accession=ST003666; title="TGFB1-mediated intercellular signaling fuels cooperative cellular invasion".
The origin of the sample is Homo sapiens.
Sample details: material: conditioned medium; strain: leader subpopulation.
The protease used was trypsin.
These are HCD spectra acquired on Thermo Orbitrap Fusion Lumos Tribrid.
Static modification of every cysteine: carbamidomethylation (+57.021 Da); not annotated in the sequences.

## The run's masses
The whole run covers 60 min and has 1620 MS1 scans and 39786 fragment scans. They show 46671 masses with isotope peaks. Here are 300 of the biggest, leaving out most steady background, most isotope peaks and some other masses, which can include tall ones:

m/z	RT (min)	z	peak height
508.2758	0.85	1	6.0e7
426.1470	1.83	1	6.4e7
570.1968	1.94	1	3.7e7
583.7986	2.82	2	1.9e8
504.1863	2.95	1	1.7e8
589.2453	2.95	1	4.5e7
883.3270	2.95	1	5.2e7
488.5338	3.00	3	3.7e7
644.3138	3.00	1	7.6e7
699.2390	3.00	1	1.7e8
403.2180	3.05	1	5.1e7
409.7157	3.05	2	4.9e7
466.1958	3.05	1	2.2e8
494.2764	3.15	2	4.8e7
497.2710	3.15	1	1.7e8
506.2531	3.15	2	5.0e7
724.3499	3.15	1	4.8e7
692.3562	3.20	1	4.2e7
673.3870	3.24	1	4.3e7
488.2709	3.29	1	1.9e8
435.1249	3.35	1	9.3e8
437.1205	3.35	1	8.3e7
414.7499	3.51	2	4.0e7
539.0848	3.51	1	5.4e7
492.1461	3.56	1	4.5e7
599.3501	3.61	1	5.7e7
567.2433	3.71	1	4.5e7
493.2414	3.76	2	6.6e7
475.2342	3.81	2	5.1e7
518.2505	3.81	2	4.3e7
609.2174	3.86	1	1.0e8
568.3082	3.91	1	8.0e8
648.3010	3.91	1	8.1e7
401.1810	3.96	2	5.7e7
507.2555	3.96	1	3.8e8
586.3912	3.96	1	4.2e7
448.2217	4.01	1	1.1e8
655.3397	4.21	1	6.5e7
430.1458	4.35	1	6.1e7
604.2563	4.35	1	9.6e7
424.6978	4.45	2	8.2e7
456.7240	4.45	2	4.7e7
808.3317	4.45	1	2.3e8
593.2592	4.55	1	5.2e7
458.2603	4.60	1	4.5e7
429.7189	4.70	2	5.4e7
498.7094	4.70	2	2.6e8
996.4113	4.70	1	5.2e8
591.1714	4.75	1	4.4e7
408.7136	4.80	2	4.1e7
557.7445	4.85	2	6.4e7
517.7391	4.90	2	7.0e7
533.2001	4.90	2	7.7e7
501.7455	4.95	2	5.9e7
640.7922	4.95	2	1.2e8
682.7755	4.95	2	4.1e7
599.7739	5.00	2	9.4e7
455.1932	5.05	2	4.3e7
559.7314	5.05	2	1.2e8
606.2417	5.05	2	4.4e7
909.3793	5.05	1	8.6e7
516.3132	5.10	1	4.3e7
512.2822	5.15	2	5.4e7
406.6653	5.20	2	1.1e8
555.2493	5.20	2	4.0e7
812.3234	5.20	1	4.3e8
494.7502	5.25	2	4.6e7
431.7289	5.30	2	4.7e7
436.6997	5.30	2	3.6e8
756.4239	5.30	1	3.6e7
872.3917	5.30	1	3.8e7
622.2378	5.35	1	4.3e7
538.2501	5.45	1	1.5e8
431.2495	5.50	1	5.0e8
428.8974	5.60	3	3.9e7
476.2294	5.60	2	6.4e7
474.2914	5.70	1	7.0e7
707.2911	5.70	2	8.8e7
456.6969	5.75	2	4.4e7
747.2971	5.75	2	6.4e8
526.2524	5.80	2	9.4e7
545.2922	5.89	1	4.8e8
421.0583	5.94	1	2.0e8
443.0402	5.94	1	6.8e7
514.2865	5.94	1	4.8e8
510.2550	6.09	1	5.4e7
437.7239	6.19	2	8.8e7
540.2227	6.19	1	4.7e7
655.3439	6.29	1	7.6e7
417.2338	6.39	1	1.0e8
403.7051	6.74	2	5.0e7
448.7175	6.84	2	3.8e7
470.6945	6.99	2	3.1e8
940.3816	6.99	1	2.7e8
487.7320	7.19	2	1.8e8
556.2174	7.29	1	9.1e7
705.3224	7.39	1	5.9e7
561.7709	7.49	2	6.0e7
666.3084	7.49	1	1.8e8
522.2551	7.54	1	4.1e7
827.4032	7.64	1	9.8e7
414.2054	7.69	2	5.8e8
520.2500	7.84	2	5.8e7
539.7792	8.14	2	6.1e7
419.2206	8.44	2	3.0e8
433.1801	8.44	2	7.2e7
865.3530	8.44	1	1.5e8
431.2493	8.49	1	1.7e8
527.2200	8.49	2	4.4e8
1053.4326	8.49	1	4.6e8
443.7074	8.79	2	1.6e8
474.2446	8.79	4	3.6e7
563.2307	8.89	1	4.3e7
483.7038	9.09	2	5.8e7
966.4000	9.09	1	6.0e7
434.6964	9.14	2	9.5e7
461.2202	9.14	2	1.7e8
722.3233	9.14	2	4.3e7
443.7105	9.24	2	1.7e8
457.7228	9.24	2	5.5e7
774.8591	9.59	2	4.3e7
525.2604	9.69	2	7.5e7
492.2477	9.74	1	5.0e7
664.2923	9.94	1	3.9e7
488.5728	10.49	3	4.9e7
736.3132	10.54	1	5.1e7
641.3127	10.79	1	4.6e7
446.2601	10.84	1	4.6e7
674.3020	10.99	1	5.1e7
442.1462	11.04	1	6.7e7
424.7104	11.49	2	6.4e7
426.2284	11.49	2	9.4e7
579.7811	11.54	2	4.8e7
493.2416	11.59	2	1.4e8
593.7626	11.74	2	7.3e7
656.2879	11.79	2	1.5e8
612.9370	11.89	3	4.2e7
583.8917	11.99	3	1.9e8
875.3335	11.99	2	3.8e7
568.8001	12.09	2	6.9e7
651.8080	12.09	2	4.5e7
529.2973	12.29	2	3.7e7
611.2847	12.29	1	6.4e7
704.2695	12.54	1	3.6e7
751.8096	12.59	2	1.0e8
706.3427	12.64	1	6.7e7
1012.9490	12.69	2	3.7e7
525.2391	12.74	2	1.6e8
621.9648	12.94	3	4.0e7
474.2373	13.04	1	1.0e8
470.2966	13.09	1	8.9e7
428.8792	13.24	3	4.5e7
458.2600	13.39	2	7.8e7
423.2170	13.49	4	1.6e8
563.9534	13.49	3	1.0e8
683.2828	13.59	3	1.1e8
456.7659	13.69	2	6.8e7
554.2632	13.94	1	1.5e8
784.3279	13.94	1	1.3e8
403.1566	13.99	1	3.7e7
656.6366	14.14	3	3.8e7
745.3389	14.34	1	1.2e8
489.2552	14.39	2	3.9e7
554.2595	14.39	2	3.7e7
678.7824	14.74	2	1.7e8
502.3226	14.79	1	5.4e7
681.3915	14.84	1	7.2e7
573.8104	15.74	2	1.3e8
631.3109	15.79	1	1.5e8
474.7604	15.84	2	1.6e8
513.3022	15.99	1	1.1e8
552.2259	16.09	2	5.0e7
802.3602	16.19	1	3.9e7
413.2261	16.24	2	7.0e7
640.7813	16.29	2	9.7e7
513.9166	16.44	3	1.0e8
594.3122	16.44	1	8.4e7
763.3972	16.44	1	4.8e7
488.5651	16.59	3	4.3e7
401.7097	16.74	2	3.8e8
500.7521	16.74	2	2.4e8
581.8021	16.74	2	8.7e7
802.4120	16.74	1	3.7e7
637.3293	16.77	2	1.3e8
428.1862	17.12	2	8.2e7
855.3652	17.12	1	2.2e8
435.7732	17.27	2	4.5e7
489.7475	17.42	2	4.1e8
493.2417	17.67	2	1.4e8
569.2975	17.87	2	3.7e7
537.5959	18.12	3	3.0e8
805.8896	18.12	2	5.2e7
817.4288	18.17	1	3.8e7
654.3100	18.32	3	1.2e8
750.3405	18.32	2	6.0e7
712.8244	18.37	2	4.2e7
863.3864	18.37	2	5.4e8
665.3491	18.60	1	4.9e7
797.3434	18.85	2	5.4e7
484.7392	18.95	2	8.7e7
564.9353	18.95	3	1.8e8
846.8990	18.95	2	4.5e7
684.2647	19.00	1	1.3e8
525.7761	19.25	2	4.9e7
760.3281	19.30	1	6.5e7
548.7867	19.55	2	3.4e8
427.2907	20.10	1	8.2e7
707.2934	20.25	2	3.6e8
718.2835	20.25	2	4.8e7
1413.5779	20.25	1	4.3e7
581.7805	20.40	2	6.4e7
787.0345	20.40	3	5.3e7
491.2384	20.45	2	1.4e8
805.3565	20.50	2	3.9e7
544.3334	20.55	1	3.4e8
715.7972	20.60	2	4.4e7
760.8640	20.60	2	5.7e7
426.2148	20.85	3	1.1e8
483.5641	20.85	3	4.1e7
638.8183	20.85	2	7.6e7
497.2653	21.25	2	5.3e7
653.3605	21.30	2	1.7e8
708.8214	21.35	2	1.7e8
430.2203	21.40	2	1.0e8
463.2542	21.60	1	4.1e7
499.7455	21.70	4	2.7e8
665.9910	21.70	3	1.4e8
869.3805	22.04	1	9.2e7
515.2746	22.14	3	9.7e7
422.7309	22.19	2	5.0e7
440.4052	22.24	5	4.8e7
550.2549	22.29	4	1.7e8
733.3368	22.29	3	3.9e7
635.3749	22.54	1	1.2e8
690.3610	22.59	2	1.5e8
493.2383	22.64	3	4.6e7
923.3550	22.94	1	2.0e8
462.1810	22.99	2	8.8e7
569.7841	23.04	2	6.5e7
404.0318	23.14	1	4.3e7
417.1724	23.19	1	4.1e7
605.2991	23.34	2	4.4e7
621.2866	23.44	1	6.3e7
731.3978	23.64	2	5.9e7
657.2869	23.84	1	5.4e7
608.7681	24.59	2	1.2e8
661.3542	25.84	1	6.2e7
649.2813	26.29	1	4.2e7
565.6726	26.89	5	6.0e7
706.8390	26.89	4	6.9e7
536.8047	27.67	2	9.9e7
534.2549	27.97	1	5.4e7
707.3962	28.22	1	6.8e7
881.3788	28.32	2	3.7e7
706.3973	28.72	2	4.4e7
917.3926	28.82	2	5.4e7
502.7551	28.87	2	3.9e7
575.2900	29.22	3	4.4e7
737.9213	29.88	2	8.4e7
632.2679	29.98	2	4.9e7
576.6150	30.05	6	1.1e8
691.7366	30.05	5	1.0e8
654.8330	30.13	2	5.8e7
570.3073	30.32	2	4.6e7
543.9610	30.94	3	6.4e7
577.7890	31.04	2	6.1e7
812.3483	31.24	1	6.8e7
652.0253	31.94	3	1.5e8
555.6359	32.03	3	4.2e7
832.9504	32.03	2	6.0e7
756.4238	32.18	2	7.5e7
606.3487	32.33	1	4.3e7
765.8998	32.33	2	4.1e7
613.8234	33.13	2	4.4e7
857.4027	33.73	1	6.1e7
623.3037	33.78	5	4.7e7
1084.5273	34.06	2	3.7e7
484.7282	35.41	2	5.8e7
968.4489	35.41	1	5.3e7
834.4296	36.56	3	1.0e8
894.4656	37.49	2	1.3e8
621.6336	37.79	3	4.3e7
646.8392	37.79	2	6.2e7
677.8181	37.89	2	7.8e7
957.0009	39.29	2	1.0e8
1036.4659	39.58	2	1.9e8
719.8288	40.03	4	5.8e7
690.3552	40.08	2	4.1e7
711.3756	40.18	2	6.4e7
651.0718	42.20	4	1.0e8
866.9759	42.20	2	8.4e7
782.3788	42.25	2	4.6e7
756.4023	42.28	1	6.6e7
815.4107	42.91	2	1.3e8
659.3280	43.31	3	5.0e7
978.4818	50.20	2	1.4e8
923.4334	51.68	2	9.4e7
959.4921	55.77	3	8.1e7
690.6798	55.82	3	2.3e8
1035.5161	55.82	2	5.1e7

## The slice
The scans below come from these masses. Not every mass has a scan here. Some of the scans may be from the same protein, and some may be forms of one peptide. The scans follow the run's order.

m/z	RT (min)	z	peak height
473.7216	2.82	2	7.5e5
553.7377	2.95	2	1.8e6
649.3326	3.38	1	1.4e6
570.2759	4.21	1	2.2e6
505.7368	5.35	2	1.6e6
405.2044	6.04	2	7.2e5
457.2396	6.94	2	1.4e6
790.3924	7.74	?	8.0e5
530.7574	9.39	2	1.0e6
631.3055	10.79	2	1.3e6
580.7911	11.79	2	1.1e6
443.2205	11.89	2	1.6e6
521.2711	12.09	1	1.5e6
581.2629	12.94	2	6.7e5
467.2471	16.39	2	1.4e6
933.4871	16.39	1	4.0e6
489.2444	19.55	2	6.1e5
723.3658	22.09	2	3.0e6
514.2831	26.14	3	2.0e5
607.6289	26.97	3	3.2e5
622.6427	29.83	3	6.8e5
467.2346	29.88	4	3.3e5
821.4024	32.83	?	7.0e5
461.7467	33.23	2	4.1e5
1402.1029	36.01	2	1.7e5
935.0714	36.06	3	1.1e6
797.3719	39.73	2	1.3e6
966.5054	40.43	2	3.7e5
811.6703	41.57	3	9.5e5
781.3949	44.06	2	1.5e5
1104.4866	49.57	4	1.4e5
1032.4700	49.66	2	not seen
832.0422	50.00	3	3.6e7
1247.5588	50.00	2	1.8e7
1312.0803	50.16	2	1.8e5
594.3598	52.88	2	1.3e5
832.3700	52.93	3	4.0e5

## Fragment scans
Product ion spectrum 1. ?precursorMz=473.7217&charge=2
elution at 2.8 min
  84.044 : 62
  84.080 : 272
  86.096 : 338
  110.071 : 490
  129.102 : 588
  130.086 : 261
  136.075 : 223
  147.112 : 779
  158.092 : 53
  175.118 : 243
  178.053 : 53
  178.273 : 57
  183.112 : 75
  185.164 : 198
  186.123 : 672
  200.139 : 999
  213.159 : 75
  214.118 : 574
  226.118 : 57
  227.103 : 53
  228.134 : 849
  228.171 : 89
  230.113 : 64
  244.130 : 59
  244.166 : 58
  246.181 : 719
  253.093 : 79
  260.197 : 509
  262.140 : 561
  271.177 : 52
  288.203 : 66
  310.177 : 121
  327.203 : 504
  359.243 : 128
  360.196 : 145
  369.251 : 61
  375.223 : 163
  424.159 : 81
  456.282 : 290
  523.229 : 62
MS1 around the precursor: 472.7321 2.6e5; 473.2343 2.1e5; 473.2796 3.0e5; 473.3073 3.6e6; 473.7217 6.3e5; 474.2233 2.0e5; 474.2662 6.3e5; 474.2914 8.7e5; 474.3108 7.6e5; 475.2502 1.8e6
Leading candidate: HDNGVNYK
Confidence: 0.98
Peak assignments: imm K-NH3 = 84.080, imm H = 110.071, y1-H2O = 129.102, y1-NH3 = 130.086, imm Y = 136.075, y1 = 147.112, b2 = 253.093, y2 = 310.177, b4 = 424.159, b5 = 523.229

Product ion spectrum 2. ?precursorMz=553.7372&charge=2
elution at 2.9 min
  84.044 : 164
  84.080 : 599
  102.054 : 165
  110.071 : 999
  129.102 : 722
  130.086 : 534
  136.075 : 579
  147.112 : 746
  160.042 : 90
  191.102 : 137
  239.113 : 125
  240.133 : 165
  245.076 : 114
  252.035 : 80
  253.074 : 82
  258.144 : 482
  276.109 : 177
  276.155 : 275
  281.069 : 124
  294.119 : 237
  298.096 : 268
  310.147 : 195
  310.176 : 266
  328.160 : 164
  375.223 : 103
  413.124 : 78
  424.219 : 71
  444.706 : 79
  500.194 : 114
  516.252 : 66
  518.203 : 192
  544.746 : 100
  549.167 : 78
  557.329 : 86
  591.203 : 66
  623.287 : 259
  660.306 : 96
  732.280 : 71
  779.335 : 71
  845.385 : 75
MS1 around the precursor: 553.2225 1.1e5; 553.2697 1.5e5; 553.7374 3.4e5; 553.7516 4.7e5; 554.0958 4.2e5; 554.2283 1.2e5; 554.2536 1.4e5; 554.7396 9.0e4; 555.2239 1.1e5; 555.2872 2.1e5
Relative to scan 1, this peptide measures about 160.03 Da heavier. Recurring here: that scan's y1 and y2. Moved by the same mass: that scan's b2 to 413.124 (b3 here).
Leading candidate: CHDNGVNYK
Confidence: 0.99
Peak assignments: imm K-NH3 = 84.080, imm H = 110.071, y1-H2O = 129.102, y1-NH3 = 130.086, imm Y = 136.075, y1 = 147.112, b2 = 298.096, y2 = 310.176, b3 = 413.124, y3 = 424.219

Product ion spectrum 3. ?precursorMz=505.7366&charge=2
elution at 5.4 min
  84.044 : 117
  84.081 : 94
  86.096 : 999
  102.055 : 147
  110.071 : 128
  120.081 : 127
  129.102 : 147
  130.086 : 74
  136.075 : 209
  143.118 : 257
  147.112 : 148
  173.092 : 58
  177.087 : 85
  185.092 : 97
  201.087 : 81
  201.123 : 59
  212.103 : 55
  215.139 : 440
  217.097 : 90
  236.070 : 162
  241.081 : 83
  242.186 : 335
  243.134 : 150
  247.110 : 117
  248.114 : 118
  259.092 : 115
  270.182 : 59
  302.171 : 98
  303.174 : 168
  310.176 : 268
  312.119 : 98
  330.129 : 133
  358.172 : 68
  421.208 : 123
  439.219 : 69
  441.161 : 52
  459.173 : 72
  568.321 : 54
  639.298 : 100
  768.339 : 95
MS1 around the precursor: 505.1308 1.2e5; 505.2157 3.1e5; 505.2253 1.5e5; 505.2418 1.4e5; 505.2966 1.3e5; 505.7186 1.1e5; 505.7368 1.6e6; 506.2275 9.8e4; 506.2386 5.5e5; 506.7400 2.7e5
Leading candidate: LEEAEEYK
Confidence: 0.99
Peak assignments: imm E-H2O = 84.044, imm K-NH3 = 84.081, imm L/I = 86.096, imm E = 102.055, y1-H2O = 129.102, y1-NH3 = 130.086, imm Y = 136.075, y1 = 147.112, int EA-CO = 173.092, int EA = 201.087, a2 = 215.139, int EE-H2O = 241.081, b2 = 243.134, int EE = 259.092, y2 = 310.176, int EEA-H2O = 312.119, int EEA = 330.129, y3-H2O = 421.208, y3 = 439.219, int EEAE = 459.173, y5 = 639.298, y6 = 768.339

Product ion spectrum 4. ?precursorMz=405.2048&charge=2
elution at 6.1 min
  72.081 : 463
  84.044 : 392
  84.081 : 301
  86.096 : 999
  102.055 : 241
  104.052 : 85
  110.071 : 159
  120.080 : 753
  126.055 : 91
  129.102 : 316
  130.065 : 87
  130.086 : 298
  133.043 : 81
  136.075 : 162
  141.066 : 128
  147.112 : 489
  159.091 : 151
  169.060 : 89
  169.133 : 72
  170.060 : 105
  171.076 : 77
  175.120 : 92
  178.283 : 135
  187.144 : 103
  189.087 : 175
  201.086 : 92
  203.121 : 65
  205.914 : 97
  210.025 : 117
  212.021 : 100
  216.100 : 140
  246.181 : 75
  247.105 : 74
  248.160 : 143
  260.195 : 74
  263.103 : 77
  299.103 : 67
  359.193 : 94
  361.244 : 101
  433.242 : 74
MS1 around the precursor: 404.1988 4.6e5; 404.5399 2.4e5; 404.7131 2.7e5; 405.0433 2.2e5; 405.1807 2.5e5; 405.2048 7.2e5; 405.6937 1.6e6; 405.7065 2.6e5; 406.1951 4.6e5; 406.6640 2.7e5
Leading candidate: unidentified

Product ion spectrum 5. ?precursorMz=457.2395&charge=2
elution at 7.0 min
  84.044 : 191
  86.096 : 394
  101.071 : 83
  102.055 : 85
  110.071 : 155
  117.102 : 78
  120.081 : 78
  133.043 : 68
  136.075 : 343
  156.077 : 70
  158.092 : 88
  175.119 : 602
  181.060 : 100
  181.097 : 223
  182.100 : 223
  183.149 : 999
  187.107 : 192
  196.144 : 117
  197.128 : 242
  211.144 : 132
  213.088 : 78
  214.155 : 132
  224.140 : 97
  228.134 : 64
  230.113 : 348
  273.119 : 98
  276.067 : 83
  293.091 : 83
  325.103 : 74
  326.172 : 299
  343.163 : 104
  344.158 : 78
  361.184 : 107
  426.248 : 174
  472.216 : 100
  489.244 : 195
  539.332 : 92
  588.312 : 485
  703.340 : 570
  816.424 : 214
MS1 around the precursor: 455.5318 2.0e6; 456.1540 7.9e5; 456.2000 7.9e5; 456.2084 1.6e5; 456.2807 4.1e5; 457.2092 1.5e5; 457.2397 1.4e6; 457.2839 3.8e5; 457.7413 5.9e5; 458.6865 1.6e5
Leading candidate: PLDVQADR
Confidence: 0.99
Peak assignments: imm Q-NH3 = 84.044, imm L/I = 86.096, imm Q = 101.071, y1-NH3 = 158.092, y1 = 175.119, a2 = 183.149, b2 = 211.144, int VQ = 228.134, y2-NH3 = 273.119, b3 = 326.172, int DVQ = 343.163, y3-NH3 = 344.158, y3 = 361.184, y4-NH3 = 472.216, y4 = 489.244, y5 = 588.312, y6 = 703.340, y7 = 816.424

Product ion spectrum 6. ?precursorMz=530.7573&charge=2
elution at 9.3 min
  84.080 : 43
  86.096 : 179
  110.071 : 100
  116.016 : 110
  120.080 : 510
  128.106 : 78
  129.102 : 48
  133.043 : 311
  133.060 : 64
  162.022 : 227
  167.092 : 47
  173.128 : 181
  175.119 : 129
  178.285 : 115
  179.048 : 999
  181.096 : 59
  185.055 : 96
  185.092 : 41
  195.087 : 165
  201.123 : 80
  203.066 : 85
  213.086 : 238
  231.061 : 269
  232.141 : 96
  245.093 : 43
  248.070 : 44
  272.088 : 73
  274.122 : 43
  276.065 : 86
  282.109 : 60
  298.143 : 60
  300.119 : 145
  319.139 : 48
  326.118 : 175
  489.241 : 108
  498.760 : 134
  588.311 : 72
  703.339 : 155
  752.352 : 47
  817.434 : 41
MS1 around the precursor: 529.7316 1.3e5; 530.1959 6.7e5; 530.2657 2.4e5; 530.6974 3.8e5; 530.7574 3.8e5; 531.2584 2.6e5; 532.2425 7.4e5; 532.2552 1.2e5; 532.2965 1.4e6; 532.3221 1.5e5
Relative to scan 5, this peptide measures about 147.04 Da heavier. Shared peaks include that scan's y1, y4, y5 and y6.
Leading candidate: M[+15.9949]PLDVQADR
Confidence: 0.85
Other possibilities: something else, 0.15
Peak assignments: imm L/I = 86.096, y1 = 175.119, b2-CH4SO = 181.096, b2 = 245.093, y4 = 489.241, precursor-CH4SO 2+ = 498.760, y5 = 588.311, y6 = 703.339

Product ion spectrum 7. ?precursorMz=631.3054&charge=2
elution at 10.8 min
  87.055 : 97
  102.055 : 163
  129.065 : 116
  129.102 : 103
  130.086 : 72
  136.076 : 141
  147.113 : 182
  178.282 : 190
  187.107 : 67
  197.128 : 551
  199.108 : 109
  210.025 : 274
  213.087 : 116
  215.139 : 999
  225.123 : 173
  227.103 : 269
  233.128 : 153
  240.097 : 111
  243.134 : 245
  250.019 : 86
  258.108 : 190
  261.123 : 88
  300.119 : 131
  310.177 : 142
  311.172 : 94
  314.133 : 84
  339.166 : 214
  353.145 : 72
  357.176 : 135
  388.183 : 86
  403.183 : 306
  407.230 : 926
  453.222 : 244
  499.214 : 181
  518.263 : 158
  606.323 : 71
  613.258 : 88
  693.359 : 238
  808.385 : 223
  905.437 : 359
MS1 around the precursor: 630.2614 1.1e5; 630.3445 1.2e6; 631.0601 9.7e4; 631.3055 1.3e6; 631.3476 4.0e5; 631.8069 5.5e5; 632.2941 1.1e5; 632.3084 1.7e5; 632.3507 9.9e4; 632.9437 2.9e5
Leading candidate: EINPDSAQPYK
Confidence: 0.99
Peak assignments: imm N = 87.055, a1 = 102.055, y1-H2O = 129.102, y1-NH3 = 130.086, imm Y = 136.076, y1 = 147.113, int PD = 213.087, a2 = 215.139, b2-H2O = 225.123, int PY-CO = 233.128, b2 = 243.134, int PY = 261.123, int PDS = 300.119, y2 = 310.177, b3-H2O = 339.166, b3 = 357.176, y3 = 407.230, y8 2+ = 453.222, int PDSAQ = 499.214, y4-NH3 = 518.263, y5 = 606.323, y6 = 693.359, y7 = 808.385, y8 = 905.437

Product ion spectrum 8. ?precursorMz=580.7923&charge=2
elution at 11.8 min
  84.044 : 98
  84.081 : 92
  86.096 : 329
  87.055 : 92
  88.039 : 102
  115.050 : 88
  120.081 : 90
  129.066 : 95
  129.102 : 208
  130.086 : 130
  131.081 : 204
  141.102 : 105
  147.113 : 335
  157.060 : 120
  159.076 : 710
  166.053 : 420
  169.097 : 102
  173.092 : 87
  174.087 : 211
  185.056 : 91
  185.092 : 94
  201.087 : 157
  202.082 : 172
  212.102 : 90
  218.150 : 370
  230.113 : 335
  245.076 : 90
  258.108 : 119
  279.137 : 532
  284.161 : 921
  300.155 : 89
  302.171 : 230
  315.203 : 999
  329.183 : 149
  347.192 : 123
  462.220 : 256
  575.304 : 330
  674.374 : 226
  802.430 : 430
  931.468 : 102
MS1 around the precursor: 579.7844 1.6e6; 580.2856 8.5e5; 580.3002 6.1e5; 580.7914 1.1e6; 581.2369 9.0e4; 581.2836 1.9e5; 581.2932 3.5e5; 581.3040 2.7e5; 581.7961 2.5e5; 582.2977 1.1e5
Leading candidate: TGAEGAVLDEAK
Confidence: 0.99
Peak assignments: imm E-H2O = 84.044, imm K-NH3 = 84.081, imm L/I = 86.096, imm D = 88.039, int GA = 129.066, y1-H2O = 129.102, y1-NH3 = 130.086, a2 = 131.081, y1 = 147.113, b2 = 159.076, int AE-CO = 173.092, int AE = 201.087, b3-H2O = 212.102, y2 = 218.150, b3 = 230.113, int DE = 245.076, int GAE = 258.108, y3-H2O = 329.183, y3 = 347.192, y4 = 462.220, y5 = 575.304, y6 = 674.374, y8 = 802.430, y9 = 931.468

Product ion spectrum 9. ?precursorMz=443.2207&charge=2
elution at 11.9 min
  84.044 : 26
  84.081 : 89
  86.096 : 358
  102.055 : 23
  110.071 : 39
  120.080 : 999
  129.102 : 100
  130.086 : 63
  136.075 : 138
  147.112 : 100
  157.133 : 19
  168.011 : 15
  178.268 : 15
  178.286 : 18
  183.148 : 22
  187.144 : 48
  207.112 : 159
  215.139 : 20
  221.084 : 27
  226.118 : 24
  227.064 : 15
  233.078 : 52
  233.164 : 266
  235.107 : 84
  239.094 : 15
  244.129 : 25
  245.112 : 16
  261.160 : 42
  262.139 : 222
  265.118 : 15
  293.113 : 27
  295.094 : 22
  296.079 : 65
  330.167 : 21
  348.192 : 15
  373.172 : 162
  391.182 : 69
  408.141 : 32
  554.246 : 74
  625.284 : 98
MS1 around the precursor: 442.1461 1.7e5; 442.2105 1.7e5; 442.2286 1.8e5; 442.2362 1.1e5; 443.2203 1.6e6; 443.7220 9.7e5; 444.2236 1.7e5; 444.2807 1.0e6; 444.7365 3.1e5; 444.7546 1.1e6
Leading candidate: FLAYEDK
Confidence: 0.99
Peak assignments: imm E-H2O = 84.044, imm K-NH3 = 84.081, imm L/I = 86.096, imm E = 102.055, imm F = 120.080, y1-H2O = 129.102, y1-NH3 = 130.086, imm Y = 136.075, y1 = 147.112, int AY-CO = 207.112, a2 = 233.164, int AY = 235.107, y2-H2O = 244.129, y2-NH3 = 245.112, b2 = 261.160, y2 = 262.139, int YE-CO = 265.118, int YE = 293.113, int LAY = 348.192, y3-H2O = 373.172, y3 = 391.182, int YED = 408.141, y4 = 554.246, y5 = 625.284

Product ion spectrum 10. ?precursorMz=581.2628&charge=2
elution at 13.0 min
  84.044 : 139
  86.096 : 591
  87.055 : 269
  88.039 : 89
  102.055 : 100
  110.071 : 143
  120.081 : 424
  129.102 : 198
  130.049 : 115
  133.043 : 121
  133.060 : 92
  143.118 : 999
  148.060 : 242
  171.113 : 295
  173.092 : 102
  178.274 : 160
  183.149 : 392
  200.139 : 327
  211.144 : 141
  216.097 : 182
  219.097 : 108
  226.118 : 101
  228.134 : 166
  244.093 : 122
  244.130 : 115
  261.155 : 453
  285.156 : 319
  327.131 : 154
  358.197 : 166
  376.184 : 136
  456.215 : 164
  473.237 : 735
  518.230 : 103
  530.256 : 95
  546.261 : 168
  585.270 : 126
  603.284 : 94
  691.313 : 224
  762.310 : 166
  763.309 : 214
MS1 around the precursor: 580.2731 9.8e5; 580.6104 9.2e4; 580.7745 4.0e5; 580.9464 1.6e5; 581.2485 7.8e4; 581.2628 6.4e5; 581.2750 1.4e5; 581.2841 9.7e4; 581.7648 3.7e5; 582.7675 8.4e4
Leading candidate: TNTNVNCPIE
Confidence: 0.85
Other possibilities: something else, 0.15
Peak assignments: imm E-H2O = 84.044, imm L/I = 86.096, imm N = 87.055, imm E = 102.055, y1-H2O = 130.049, imm C(cam) = 133.043, y1 = 148.060, b2 = 216.097, y3 = 358.197, y4 = 518.230, b5 = 530.256

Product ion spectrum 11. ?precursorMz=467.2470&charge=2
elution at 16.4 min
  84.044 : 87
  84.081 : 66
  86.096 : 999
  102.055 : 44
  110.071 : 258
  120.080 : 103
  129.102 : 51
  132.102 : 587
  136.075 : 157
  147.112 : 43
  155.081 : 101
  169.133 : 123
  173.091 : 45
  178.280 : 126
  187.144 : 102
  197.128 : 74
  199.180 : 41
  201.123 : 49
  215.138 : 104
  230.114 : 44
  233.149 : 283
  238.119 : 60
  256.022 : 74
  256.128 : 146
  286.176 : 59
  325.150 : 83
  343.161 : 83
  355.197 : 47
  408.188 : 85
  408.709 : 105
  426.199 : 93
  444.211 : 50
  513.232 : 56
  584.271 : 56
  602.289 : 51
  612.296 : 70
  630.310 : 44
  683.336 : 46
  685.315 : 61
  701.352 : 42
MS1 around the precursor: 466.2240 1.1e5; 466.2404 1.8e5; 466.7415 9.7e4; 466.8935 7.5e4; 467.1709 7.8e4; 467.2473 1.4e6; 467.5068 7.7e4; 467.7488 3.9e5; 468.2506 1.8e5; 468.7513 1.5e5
Leading candidate: VPGTSTSATL
Confidence: 0.99
Peak assignments: imm L/I = 86.096, y1 = 132.102, int PG = 155.081, a2 = 169.133, int AT = 173.091, b2 = 197.128, y2-H2O = 215.138, y2 = 233.149, int PGT-H2O = 238.119, int PGT = 256.128, y3-H2O = 286.176, int PGTS = 343.161, b4 = 355.197, int PGTST = 444.211, b7-H2O = 612.296, b7 = 630.310, b8-H2O = 683.336, b8 = 701.352

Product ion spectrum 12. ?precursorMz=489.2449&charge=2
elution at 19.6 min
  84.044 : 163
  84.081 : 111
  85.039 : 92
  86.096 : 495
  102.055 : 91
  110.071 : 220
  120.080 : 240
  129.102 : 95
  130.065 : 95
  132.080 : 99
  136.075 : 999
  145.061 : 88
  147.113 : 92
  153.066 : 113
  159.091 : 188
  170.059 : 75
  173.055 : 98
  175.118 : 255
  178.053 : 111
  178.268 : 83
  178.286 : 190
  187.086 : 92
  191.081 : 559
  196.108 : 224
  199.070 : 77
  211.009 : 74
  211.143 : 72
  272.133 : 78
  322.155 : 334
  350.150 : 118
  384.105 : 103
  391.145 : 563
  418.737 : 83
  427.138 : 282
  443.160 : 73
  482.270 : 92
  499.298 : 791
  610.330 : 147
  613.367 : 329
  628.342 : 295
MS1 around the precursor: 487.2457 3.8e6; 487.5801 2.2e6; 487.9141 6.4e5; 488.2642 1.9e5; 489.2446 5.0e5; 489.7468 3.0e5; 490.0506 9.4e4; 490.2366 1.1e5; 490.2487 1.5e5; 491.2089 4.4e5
Leading candidate: YWEPLNR
Confidence: 0.85
Other possibilities: something else, 0.15
Peak assignments: imm E-H2O = 84.044, imm L/I = 86.096, imm E = 102.055, imm Y = 136.075, imm W = 159.091, y1 = 175.118, int PL = 211.143, y2-NH3 = 272.133, a2 = 322.155, b2 = 350.150, y4-NH3 = 482.270, y4 = 499.298, y5-H2O = 610.330, y5 = 628.342

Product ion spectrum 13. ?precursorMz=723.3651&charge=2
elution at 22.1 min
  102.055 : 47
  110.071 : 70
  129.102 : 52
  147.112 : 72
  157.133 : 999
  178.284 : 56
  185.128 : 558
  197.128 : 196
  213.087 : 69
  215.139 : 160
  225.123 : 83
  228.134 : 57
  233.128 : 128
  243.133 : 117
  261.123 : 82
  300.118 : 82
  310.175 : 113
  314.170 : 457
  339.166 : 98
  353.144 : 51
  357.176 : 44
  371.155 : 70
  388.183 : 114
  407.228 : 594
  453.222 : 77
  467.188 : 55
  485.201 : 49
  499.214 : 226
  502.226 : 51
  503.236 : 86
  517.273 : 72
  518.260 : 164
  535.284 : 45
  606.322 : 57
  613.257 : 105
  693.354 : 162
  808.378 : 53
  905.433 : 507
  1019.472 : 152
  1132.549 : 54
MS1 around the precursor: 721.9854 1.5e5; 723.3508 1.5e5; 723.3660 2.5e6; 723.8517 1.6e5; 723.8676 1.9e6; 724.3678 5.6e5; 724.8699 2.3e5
Compared with scan 7, this peptide measures about 184.12 Da heavier. Recurring here: scan 7's y1, y2, y3, y5, y6, y7, y8 and y8 2+.
Leading candidate: AIEINPDSAQPYK
Confidence: 0.99
Peak assignments: imm E = 102.055, y1-H2O = 129.102, y1 = 147.112, a2 = 157.133, b2 = 185.128, int PD = 213.087, int IE-CO = 215.139, int IE-H2O = 225.123, int IN = 228.134, int PY-CO = 233.128, int IE = 243.133, int PY = 261.123, int PDS = 300.118, y2 = 310.175, b3 = 314.170, int EIN-H2O = 339.166, int EIN = 357.176, int PDSA = 371.155, y3 = 407.228, y8 2+ = 453.222, int PDSAQ = 499.214, y4-H2O = 517.273, y4-NH3 = 518.260, y4 = 535.284, y5 = 606.322, y6 = 693.354, y7 = 808.378, y8 = 905.433, y9 = 1019.472, y10 = 1132.549

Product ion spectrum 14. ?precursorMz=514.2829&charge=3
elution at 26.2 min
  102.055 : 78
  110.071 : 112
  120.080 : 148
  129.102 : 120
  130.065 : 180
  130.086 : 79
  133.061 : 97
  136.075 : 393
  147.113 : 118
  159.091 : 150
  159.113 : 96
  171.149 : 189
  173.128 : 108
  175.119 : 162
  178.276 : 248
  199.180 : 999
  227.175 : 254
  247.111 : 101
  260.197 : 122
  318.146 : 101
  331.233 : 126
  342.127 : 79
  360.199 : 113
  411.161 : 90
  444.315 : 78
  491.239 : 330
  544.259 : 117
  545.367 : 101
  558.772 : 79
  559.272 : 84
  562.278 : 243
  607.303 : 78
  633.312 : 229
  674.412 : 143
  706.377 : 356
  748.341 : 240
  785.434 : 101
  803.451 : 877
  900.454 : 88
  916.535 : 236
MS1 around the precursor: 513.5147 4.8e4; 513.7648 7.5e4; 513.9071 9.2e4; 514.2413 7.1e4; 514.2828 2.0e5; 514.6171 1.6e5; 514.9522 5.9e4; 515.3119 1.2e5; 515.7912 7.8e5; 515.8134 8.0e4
Leading candidate: LIVVTDGHPLEGYK
Confidence: 0.90
Peak assignments: imm E = 102.055, imm H = 110.071, y1-H2O = 129.102, y1-NH3 = 130.086, imm Y = 136.075, y1 = 147.113, a2 = 199.180, b2 = 227.175, int TDGH = 411.161, y10 2+ = 558.772, y10 2+ iso1 = 559.272, y6 = 706.377, y8 = 900.454

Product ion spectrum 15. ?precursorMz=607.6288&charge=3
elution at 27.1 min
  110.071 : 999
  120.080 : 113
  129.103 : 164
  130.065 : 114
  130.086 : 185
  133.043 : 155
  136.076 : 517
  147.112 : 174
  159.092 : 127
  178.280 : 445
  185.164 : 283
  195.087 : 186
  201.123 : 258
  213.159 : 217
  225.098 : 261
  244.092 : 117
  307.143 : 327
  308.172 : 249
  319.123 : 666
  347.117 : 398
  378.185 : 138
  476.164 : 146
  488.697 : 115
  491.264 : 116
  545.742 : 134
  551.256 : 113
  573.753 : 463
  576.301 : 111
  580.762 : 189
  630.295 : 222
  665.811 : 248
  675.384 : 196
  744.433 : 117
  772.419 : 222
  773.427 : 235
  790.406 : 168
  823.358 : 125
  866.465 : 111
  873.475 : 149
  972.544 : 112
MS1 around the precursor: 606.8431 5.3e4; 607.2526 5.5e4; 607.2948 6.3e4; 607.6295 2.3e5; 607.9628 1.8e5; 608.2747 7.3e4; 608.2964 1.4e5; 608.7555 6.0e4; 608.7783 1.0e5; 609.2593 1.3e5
Leading candidate: LGHWEEAAHDLALACK
Confidence: 0.99
Peak assignments: imm H = 110.071, y1-H2O = 129.103, y1-NH3 = 130.086, imm C(cam) = 133.043, y1 = 147.112, imm W = 159.092, y2 = 307.143, b3 = 308.172, y3 = 378.185, y4 = 491.264, b10 2+ = 573.753, b11 2+ = 630.295, b12 2+ = 665.811, y6 = 675.384, y7 = 790.406

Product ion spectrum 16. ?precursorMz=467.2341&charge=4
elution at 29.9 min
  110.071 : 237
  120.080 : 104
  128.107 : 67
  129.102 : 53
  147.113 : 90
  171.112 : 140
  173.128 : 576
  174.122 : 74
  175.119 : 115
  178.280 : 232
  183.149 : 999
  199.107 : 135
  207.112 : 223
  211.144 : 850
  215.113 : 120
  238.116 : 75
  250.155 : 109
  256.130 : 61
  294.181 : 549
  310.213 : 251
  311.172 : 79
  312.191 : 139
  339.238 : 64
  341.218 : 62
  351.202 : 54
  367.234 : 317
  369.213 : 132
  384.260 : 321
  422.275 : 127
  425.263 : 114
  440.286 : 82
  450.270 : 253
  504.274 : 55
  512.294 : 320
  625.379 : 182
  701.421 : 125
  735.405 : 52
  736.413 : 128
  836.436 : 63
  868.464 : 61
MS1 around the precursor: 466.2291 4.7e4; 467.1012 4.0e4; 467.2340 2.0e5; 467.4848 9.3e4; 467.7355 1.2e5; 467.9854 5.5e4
Leading candidate: SIEMHGTLEDQLSHLR
Confidence: 0.90
Peak assignments: imm H = 110.071, a2 = 173.128, y1 = 175.119, y3 = 425.263, y4 = 512.294, y5 = 625.379, y6-NH3 = 736.413, y7 = 868.464

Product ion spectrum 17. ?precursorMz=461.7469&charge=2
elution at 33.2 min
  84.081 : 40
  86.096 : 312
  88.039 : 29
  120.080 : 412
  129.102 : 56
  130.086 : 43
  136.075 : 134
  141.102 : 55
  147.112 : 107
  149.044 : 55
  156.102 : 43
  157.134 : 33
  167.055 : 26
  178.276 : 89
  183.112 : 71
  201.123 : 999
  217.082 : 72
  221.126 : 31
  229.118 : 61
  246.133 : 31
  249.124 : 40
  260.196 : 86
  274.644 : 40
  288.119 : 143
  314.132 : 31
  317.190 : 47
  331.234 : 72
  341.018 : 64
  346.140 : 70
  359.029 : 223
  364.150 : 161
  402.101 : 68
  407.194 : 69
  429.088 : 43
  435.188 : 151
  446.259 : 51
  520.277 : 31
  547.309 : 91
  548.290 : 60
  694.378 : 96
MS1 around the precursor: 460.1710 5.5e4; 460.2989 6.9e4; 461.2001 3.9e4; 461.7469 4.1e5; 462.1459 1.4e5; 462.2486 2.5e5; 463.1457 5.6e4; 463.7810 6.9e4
Leading candidate: DLFTDAIK
Confidence: 0.99
Peak assignments: imm K-NH3 = 84.081, imm L/I = 86.096, a1 = 88.039, imm F = 120.080, y1-H2O = 129.102, y1-NH3 = 130.086, y1 = 147.112, a2 = 201.123, int TD = 217.082, int FT-CO = 221.126, b2 = 229.118, int FT = 249.124, y2 = 260.196, int TDA = 288.119, y3 = 331.234, int FTD-H2O = 346.140, int FTD = 364.150, int FTDA = 435.188, y4 = 446.259, y5 = 547.309, y6 = 694.378

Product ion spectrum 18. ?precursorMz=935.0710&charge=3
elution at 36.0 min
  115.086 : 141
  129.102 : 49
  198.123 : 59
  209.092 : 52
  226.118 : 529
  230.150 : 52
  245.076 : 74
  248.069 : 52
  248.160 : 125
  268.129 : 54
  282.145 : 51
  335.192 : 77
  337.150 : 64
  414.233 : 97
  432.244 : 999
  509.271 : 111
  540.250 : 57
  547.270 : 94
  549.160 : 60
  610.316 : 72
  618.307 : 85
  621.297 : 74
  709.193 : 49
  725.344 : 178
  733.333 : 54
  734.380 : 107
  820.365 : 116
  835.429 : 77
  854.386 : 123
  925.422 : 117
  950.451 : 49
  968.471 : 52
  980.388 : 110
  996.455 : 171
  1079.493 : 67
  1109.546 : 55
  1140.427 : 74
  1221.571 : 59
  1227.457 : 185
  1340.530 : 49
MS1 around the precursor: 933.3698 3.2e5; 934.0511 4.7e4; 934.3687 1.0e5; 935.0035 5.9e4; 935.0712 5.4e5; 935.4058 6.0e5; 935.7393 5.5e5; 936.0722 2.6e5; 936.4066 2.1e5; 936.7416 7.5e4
Leading candidate: [+42.0106]-AEPQPPSGGLTDEAALSCCSDADPSTK
Confidence: 0.90
Peak assignments: y1-H2O = 129.102, int PQ-CO = 198.123, int PQ = 226.118, y2-H2O = 230.150, int DE = 245.076, int SC = 248.069, y2 = 248.160, int PPS = 282.145, y3 = 335.192, y4-H2O = 414.233, y4 = 432.244, int PPSGGL = 509.271, y5 = 547.270, y6 = 618.307, y7 = 733.333, y8 = 820.365, y9 = 980.388, y10 = 1140.427, y11 = 1227.457, y12 = 1340.530

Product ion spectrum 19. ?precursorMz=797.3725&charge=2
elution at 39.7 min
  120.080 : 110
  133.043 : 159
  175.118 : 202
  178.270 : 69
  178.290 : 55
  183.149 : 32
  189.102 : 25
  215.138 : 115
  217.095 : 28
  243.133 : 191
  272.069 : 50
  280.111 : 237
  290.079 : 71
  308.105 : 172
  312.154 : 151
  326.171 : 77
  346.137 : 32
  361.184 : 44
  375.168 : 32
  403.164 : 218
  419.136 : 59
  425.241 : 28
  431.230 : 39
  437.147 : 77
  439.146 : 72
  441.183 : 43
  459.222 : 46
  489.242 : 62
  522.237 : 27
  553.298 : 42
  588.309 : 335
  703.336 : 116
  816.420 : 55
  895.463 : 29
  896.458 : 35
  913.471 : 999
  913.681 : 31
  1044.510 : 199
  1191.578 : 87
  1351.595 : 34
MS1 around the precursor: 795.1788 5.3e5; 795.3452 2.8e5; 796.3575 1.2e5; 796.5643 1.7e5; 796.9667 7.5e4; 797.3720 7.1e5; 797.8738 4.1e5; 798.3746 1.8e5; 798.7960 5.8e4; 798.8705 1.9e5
Compared with scan 5, this peptide measures about 680.27 Da heavier. Shared peaks include scan 5's y1, y3, y4, y5, y6 and y7.
Leading candidate: IECFMPLDVQADR
Confidence: 0.99
Peak assignments: imm F = 120.080, imm C(cam) = 133.043, y1 = 175.118, a2 = 215.138, b2 = 243.133, int EC-H2O = 272.069, int CF-CO = 280.111, int EC = 290.079, int CF = 308.105, int PLD = 326.171, y3 = 361.184, a3 = 375.168, b3 = 403.164, int ECF-H2O = 419.136, int PLDV = 425.241, int ECF = 437.147, int CFM = 439.146, y4 = 489.242, int PLDVQ = 553.298, y5 = 588.309, y6 = 703.336, y7 = 816.420, y8-H2O = 895.463, y8 = 913.471, y9 = 1044.510, y10 = 1191.578, y11 = 1351.595

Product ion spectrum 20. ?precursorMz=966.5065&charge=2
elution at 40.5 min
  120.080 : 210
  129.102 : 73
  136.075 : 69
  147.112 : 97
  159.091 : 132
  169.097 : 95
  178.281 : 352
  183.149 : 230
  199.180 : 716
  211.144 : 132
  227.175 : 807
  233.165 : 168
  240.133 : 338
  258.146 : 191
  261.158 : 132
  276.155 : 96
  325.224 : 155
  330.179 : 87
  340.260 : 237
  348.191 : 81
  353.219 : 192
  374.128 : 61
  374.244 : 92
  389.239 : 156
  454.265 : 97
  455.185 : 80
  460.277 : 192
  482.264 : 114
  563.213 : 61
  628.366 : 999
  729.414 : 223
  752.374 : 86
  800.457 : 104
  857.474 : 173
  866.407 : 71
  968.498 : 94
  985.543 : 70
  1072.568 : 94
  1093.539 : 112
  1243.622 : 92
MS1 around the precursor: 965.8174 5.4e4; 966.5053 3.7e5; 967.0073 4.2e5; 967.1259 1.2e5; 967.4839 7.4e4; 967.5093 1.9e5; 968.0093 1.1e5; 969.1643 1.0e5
Leading candidate: LLLFSDGNSQGATPAAIEK
Confidence: 0.99
Peak assignments: imm F = 120.080, y1-H2O = 129.102, y1 = 147.112, int PA = 169.097, a2 = 199.180, b2 = 227.175, int LF-CO = 233.165, int PAA = 240.133, y2-H2O = 258.146, int LF = 261.158, y2 = 276.155, int LFS-H2O = 330.179, b3 = 340.260, int LFS = 348.191, int PAAI = 353.219, int SDGN = 374.128, int LLF = 374.244, y3 = 389.239, y4 = 460.277, int PAAIE = 482.264, y6 = 628.366, y7 = 729.414, y8 = 800.457, y9 = 857.474, y10-NH3 = 968.498, y11 = 1072.568, y13 = 1243.622

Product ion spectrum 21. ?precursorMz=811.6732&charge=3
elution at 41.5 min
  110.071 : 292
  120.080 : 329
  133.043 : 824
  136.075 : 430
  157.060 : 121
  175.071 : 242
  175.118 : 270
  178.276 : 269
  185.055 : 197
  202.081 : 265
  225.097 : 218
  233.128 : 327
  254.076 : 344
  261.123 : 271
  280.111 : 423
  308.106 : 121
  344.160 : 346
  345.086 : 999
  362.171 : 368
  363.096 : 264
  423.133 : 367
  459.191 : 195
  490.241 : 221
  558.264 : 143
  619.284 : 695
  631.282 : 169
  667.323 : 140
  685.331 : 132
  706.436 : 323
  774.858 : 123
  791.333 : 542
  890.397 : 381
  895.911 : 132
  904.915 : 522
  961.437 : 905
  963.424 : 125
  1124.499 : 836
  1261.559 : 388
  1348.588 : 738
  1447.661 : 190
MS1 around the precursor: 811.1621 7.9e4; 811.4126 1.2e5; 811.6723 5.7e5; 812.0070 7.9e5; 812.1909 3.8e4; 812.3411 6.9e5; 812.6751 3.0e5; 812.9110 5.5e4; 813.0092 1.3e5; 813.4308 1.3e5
Leading candidate: DSCFDPYTVSHYAVGDEWER
Confidence: 0.99
Peak assignments: imm H = 110.071, imm F = 120.080, imm C(cam) = 133.043, imm Y = 136.075, a2 = 175.071, y1 = 175.118, b2-H2O = 185.055, int SH = 225.097, int PY-CO = 233.128, int PY = 261.123, int CF-CO = 280.111, int CF = 308.106, int PYT-H2O = 344.160, b3-H2O = 345.086, int PYT = 362.171, b3 = 363.096, int CFD = 423.133, y3 = 490.241, y4 = 619.284, y10 2+ = 631.282, int PYTVSH = 685.331, y13 2+ = 774.858, y6 = 791.333, y7 = 890.397, y15-H2O 2+ = 895.911, y15 2+ = 904.915, y8 = 961.437, y9 = 1124.499, y10 = 1261.559, y11 = 1348.588, y12 = 1447.661

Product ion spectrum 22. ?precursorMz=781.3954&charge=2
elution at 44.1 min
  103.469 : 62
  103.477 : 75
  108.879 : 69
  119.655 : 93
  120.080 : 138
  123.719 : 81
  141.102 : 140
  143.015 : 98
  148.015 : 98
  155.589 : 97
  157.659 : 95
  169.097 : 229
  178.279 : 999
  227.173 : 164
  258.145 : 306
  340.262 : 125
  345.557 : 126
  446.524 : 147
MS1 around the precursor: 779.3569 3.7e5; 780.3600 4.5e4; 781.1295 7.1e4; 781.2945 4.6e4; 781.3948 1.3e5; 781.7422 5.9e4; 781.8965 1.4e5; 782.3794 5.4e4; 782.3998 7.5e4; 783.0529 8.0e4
Relative to scan 20, the neutral mass is about 370.22 Da lighter. Shared peaks include scan 20's b2 and b3. Moved by the same mass: scan 20's y6 to 258.145 (y3 here).
Leading candidate: LLLFSDGNSQGATPAA
Confidence: 0.60
Other possibilities: something else, 0.40
Peak assignments: imm F = 120.080, b2 = 227.173, y3 = 258.145, b3 = 340.262

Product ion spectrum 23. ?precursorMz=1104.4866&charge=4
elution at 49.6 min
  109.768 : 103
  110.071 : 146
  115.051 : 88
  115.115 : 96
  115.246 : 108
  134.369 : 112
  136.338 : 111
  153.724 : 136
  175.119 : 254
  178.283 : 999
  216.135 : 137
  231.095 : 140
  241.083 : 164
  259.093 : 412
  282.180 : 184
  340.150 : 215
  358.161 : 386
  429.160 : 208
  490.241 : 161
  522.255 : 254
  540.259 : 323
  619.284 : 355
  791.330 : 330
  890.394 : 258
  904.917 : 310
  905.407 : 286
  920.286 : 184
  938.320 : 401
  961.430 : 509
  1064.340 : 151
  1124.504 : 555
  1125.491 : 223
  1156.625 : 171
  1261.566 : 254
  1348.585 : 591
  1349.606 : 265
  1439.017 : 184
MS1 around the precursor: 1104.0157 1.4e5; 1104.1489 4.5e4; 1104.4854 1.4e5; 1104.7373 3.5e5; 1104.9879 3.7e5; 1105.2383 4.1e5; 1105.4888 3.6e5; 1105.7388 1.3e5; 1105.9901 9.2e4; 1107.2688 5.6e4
Compared with scan 21, the neutral mass is about 1981.92 Da heavier. The peaks in common include scan 21's y4, y6, y7, y8, y9, y10, y11 and y15 2+.
Leading candidate: EEVVTVGNSVNEGLNQPTDDSCFDPYTVSHYAVGDEWER
Confidence: 0.90
Peak assignments: imm H = 110.071, y1 = 175.119, a2 = 231.095, b2-H2O = 241.083, b2 = 259.093, b3-H2O = 340.150, b3 = 358.161, int PTDD = 429.160, y3 = 490.241, y4 = 619.284, y6 = 791.330, y7 = 890.394, y15 2+ = 904.917, y8 = 961.430, y9 = 1124.504, y10 = 1261.566, y11 = 1348.585

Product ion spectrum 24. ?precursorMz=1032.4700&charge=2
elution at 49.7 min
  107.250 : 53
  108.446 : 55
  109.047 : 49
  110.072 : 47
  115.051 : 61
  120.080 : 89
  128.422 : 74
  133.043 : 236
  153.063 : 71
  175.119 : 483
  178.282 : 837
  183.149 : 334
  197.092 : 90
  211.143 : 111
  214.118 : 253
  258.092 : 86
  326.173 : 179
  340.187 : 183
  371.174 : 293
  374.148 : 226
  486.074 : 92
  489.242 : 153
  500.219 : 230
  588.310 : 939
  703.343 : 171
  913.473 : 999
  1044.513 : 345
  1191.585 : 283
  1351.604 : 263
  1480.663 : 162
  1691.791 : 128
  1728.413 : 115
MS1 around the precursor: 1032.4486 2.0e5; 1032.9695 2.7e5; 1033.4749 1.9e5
Against scan 19, this peptide measures about 470.19 Da heavier. Shared peaks include scan 19's y1, y4, y5, y6, y8, y9, y10 and y11.
Leading candidate: VNCPIECFMPLDVQADR
Confidence: 0.99
Peak assignments: imm F = 120.080, imm C(cam) = 133.043, y1 = 175.119, int PI-CO = 183.149, b2-NH3 = 197.092, int PI = 211.143, b2 = 214.118, int CP = 258.092, int PLD = 326.173, int PIE = 340.187, int CPI = 371.174, b3 = 374.148, y4 = 489.242, int CPIE = 500.219, y5 = 588.310, y6 = 703.343, y8 = 913.473, y9 = 1044.513, y10 = 1191.585, y11 = 1351.604, y12 = 1480.663

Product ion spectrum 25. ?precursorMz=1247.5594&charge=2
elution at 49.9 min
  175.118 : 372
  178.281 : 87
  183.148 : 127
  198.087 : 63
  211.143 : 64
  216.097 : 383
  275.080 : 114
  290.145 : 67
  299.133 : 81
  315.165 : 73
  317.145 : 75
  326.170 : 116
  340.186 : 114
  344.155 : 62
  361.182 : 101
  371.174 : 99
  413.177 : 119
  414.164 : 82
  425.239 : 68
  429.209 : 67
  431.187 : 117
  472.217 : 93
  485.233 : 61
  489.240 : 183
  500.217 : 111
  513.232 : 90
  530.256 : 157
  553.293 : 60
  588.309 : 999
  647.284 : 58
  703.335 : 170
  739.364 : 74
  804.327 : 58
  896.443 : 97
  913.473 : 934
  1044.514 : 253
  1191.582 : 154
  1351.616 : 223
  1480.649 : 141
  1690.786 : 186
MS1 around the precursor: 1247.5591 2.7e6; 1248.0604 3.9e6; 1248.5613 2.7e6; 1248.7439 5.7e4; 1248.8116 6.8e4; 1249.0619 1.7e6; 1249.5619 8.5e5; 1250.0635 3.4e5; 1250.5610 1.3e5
Compared with scan 24, this peptide measures about 430.18 Da heavier. Shared peaks include scan 24's y4, y5, y6, y8, y9, y10, y11 and y12. Moved by the same mass: scan 24's b3 to 804.327 (b7 here).
Leading candidate: TNTNVNCPIECFMPLDVQADR
Confidence: 0.99
Peak assignments: y1 = 175.118, int PI-CO = 183.148, b2-H2O = 198.087, int PI = 211.143, b2 = 216.097, int NC = 275.080, y2 = 290.145, b3-H2O = 299.133, int TNV = 315.165, b3 = 317.145, int PLD = 326.170, int PIE = 340.186, y3-NH3 = 344.155, y3 = 361.182, int CPI = 371.174, b4-H2O = 413.177, b4-NH3 = 414.164, int PLDV = 425.239, int NTNV = 429.209, b4 = 431.187, y4-NH3 = 472.217, y4 = 489.240, int CPIE = 500.217, b5-NH3 = 513.232, b5 = 530.256, int PLDVQ = 553.293, y5 = 588.309, int PIECF = 647.284, y6 = 703.335, b7 = 804.327, y8-NH3 = 896.443, y8 = 913.473, y9 = 1044.514, y10 = 1191.582, y11 = 1351.616, y12 = 1480.649, y14 = 1690.786

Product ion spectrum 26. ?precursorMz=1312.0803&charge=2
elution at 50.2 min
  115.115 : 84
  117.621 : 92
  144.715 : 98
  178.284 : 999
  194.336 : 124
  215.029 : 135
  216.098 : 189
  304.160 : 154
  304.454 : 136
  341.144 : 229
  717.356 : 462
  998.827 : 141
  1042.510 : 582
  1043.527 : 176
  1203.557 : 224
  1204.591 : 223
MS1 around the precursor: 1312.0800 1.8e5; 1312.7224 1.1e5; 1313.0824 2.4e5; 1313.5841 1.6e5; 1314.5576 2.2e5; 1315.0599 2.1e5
Relative to scan 25, this peptide measures about 129.04 Da heavier. The peaks in common include scan 25's b2. Moved by the same mass: scan 25's y1 to 304.160 (y2 here), y5 to 717.356 (y6 here), y8 to 1042.510 (y9 here).
Leading candidate: TNTNVNCPIECFMPLDVQADRE
Confidence: 0.60
Other possibilities: something else, 0.40
Peak assignments: b2 = 216.098, y2 = 304.160, y6 = 717.356, y9 = 1042.510

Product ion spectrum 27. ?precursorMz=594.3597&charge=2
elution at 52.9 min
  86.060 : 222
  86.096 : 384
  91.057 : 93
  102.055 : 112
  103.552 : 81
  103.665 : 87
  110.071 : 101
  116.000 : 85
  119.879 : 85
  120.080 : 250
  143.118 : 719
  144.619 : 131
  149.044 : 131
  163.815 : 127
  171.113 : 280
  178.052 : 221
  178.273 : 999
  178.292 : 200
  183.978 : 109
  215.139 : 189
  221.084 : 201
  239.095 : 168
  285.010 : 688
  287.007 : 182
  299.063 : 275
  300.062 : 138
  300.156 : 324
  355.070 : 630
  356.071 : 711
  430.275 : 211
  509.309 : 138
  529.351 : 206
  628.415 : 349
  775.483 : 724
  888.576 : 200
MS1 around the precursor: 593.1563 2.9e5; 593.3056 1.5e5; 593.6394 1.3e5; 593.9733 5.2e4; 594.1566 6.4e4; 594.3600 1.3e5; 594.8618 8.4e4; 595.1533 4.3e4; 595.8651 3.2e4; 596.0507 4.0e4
Leading candidate: GIEIFVVVVGR
Confidence: 0.99
Peak assignments: imm L/I = 86.096, imm E = 102.055, imm F = 120.080, a2 = 143.118, b2 = 171.113, b3 = 300.156, y4 = 430.275, y9 2+ = 509.309, y5 = 529.351, y6 = 628.415, y7 = 775.483, y8 = 888.576

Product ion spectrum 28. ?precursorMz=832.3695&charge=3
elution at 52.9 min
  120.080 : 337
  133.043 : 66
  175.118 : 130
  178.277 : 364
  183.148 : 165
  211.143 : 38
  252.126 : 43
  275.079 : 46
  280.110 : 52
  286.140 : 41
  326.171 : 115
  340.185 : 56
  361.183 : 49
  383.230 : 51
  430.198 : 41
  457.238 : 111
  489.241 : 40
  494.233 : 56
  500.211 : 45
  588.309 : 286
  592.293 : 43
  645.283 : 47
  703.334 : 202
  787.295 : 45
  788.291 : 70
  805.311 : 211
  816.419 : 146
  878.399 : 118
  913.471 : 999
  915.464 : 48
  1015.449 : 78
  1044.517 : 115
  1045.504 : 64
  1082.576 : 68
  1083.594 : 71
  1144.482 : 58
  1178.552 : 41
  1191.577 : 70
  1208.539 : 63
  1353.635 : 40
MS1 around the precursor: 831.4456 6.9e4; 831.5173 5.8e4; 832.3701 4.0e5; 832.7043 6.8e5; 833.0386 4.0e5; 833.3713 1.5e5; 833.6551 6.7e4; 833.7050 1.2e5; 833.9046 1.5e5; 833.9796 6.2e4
Leading candidate: TN[+0.9840]TNVNCPIECFMPLDVQADR
Confidence: 0.45
Other possibilities: TNTN[+0.9840]VNCPIECFMPLDVQADR, 0.30; TNTNVN[+0.9840]CPIECFMPLDVQADR, 0.20
These differ only in where the modification sits.
Peak assignments for the first candidate: imm F = 120.080, imm C(cam) = 133.043, y1 = 175.118, int PI-CO = 183.148, int PI = 211.143, int NC = 275.079, int PLD = 326.171, int PIE = 340.185, y3 = 361.183, y8 2+ = 457.238, y4 = 489.241, y5 = 588.309, b6 = 645.283, y6 = 703.334, b7-H2O = 787.295, b7-NH3 = 788.291, b7 = 805.311, y7 = 816.419, y8 = 913.471, b9 = 1015.449, y9 = 1044.517, b10 = 1144.482, y10 = 1191.577

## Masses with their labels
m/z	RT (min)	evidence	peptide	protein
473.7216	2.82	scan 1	HDNGVNYK	FN1
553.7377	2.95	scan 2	CHDNGVNYK	FN1
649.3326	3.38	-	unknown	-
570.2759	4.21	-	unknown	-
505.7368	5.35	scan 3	LEEAEEYK	TBCA
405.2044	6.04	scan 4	unknown	-
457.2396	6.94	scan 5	PLDVQADR	FN1
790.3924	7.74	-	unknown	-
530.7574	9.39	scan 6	M[+15.9949]PLDVQADR	FN1
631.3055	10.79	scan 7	EINPDSAQPYK	ST13 (or a close relative)
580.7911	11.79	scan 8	TGAEGAVLDEAK	KIF5B (or a close relative)
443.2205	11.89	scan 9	FLAYEDK	GLO1
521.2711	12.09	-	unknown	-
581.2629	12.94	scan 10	TNTNVNCPIE	FN1
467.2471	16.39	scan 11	VPGTSTSATL	FN1
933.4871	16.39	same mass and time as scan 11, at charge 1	VPGTSTSATL	FN1
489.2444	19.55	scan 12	YWEPLNR	PNPO
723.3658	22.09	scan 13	AIEINPDSAQPYK	ST13 (or a close relative)
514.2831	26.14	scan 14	LIVVTDGHPLEGYK	COL6A1
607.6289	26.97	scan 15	LGHWEEAAHDLALACK	ST13 (or a close relative)
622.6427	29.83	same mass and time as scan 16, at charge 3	SIEMHGTLEDQLSHLR	ACTN1
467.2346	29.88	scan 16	SIEMHGTLEDQLSHLR	ACTN1
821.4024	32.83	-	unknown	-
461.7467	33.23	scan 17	DLFTDAIK	ST13 (or a close relative)
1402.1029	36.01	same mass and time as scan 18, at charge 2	[+42.0106]-AEPQPPSGGLTDEAALSCCSDADPSTK	GLO1
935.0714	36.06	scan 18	[+42.0106]-AEPQPPSGGLTDEAALSCCSDADPSTK	GLO1
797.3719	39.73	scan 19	IECFMPLDVQADR	FN1
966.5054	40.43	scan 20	LLLFSDGNSQGATPAAIEK	COL6A1
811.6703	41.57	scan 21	DSCFDPYTVSHYAVGDEWER	FN1
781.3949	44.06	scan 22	LLLFSDGNSQGATPAA (uncertain)	COL6A1, if the peptide is right
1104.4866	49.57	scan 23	EEVVTVGNSVNEGLNQPTDDSCFDPYTVSHYAVGDEWER	FN1
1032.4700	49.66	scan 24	VNCPIECFMPLDVQADR	FN1
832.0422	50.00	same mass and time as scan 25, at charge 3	TNTNVNCPIECFMPLDVQADR	FN1
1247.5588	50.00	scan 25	TNTNVNCPIECFMPLDVQADR	FN1
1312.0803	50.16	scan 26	TNTNVNCPIECFMPLDVQADRE (uncertain)	FN1, if the peptide is right
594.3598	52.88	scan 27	GIEIFVVVVGR	COL6A1
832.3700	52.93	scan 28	TN[+0.9840]TNVNCPIECFMPLDVQADR (site uncertain)	FN1

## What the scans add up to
- Scans 1, 2, 5, 6, 10, 11, 19, 21, 23, 24, 25 and 28: 11 peptides of Fibronectin (FN1, P02751). These scans cover residues 2241-2250, 2276-2314, 2342-2350 and 2452-2472 of its 2477 residues. Scan 26 may belong here too.
- Scans 7, 13, 15 and 17: 4 peptides of Hsc70-interacting protein (ST13, P50502). These scans cover residues 135-142, 174-186 and 195-210 of its 369 residues. Each could also come from a close relative.
- Scans 9 and 18: 2 peptides of Lactoylglutathione lyase (GLO1, Q04760). These scans cover residues 2-28 and 72-78 of its 184 residues.
- Scans 14, 20 and 27: 3 peptides of Collagen alpha-1(VI) chain (COL6A1, P12109). These scans cover residues 153-166, 939-957 and 966-976 of its 1028 residues. Scan 22 may belong here too.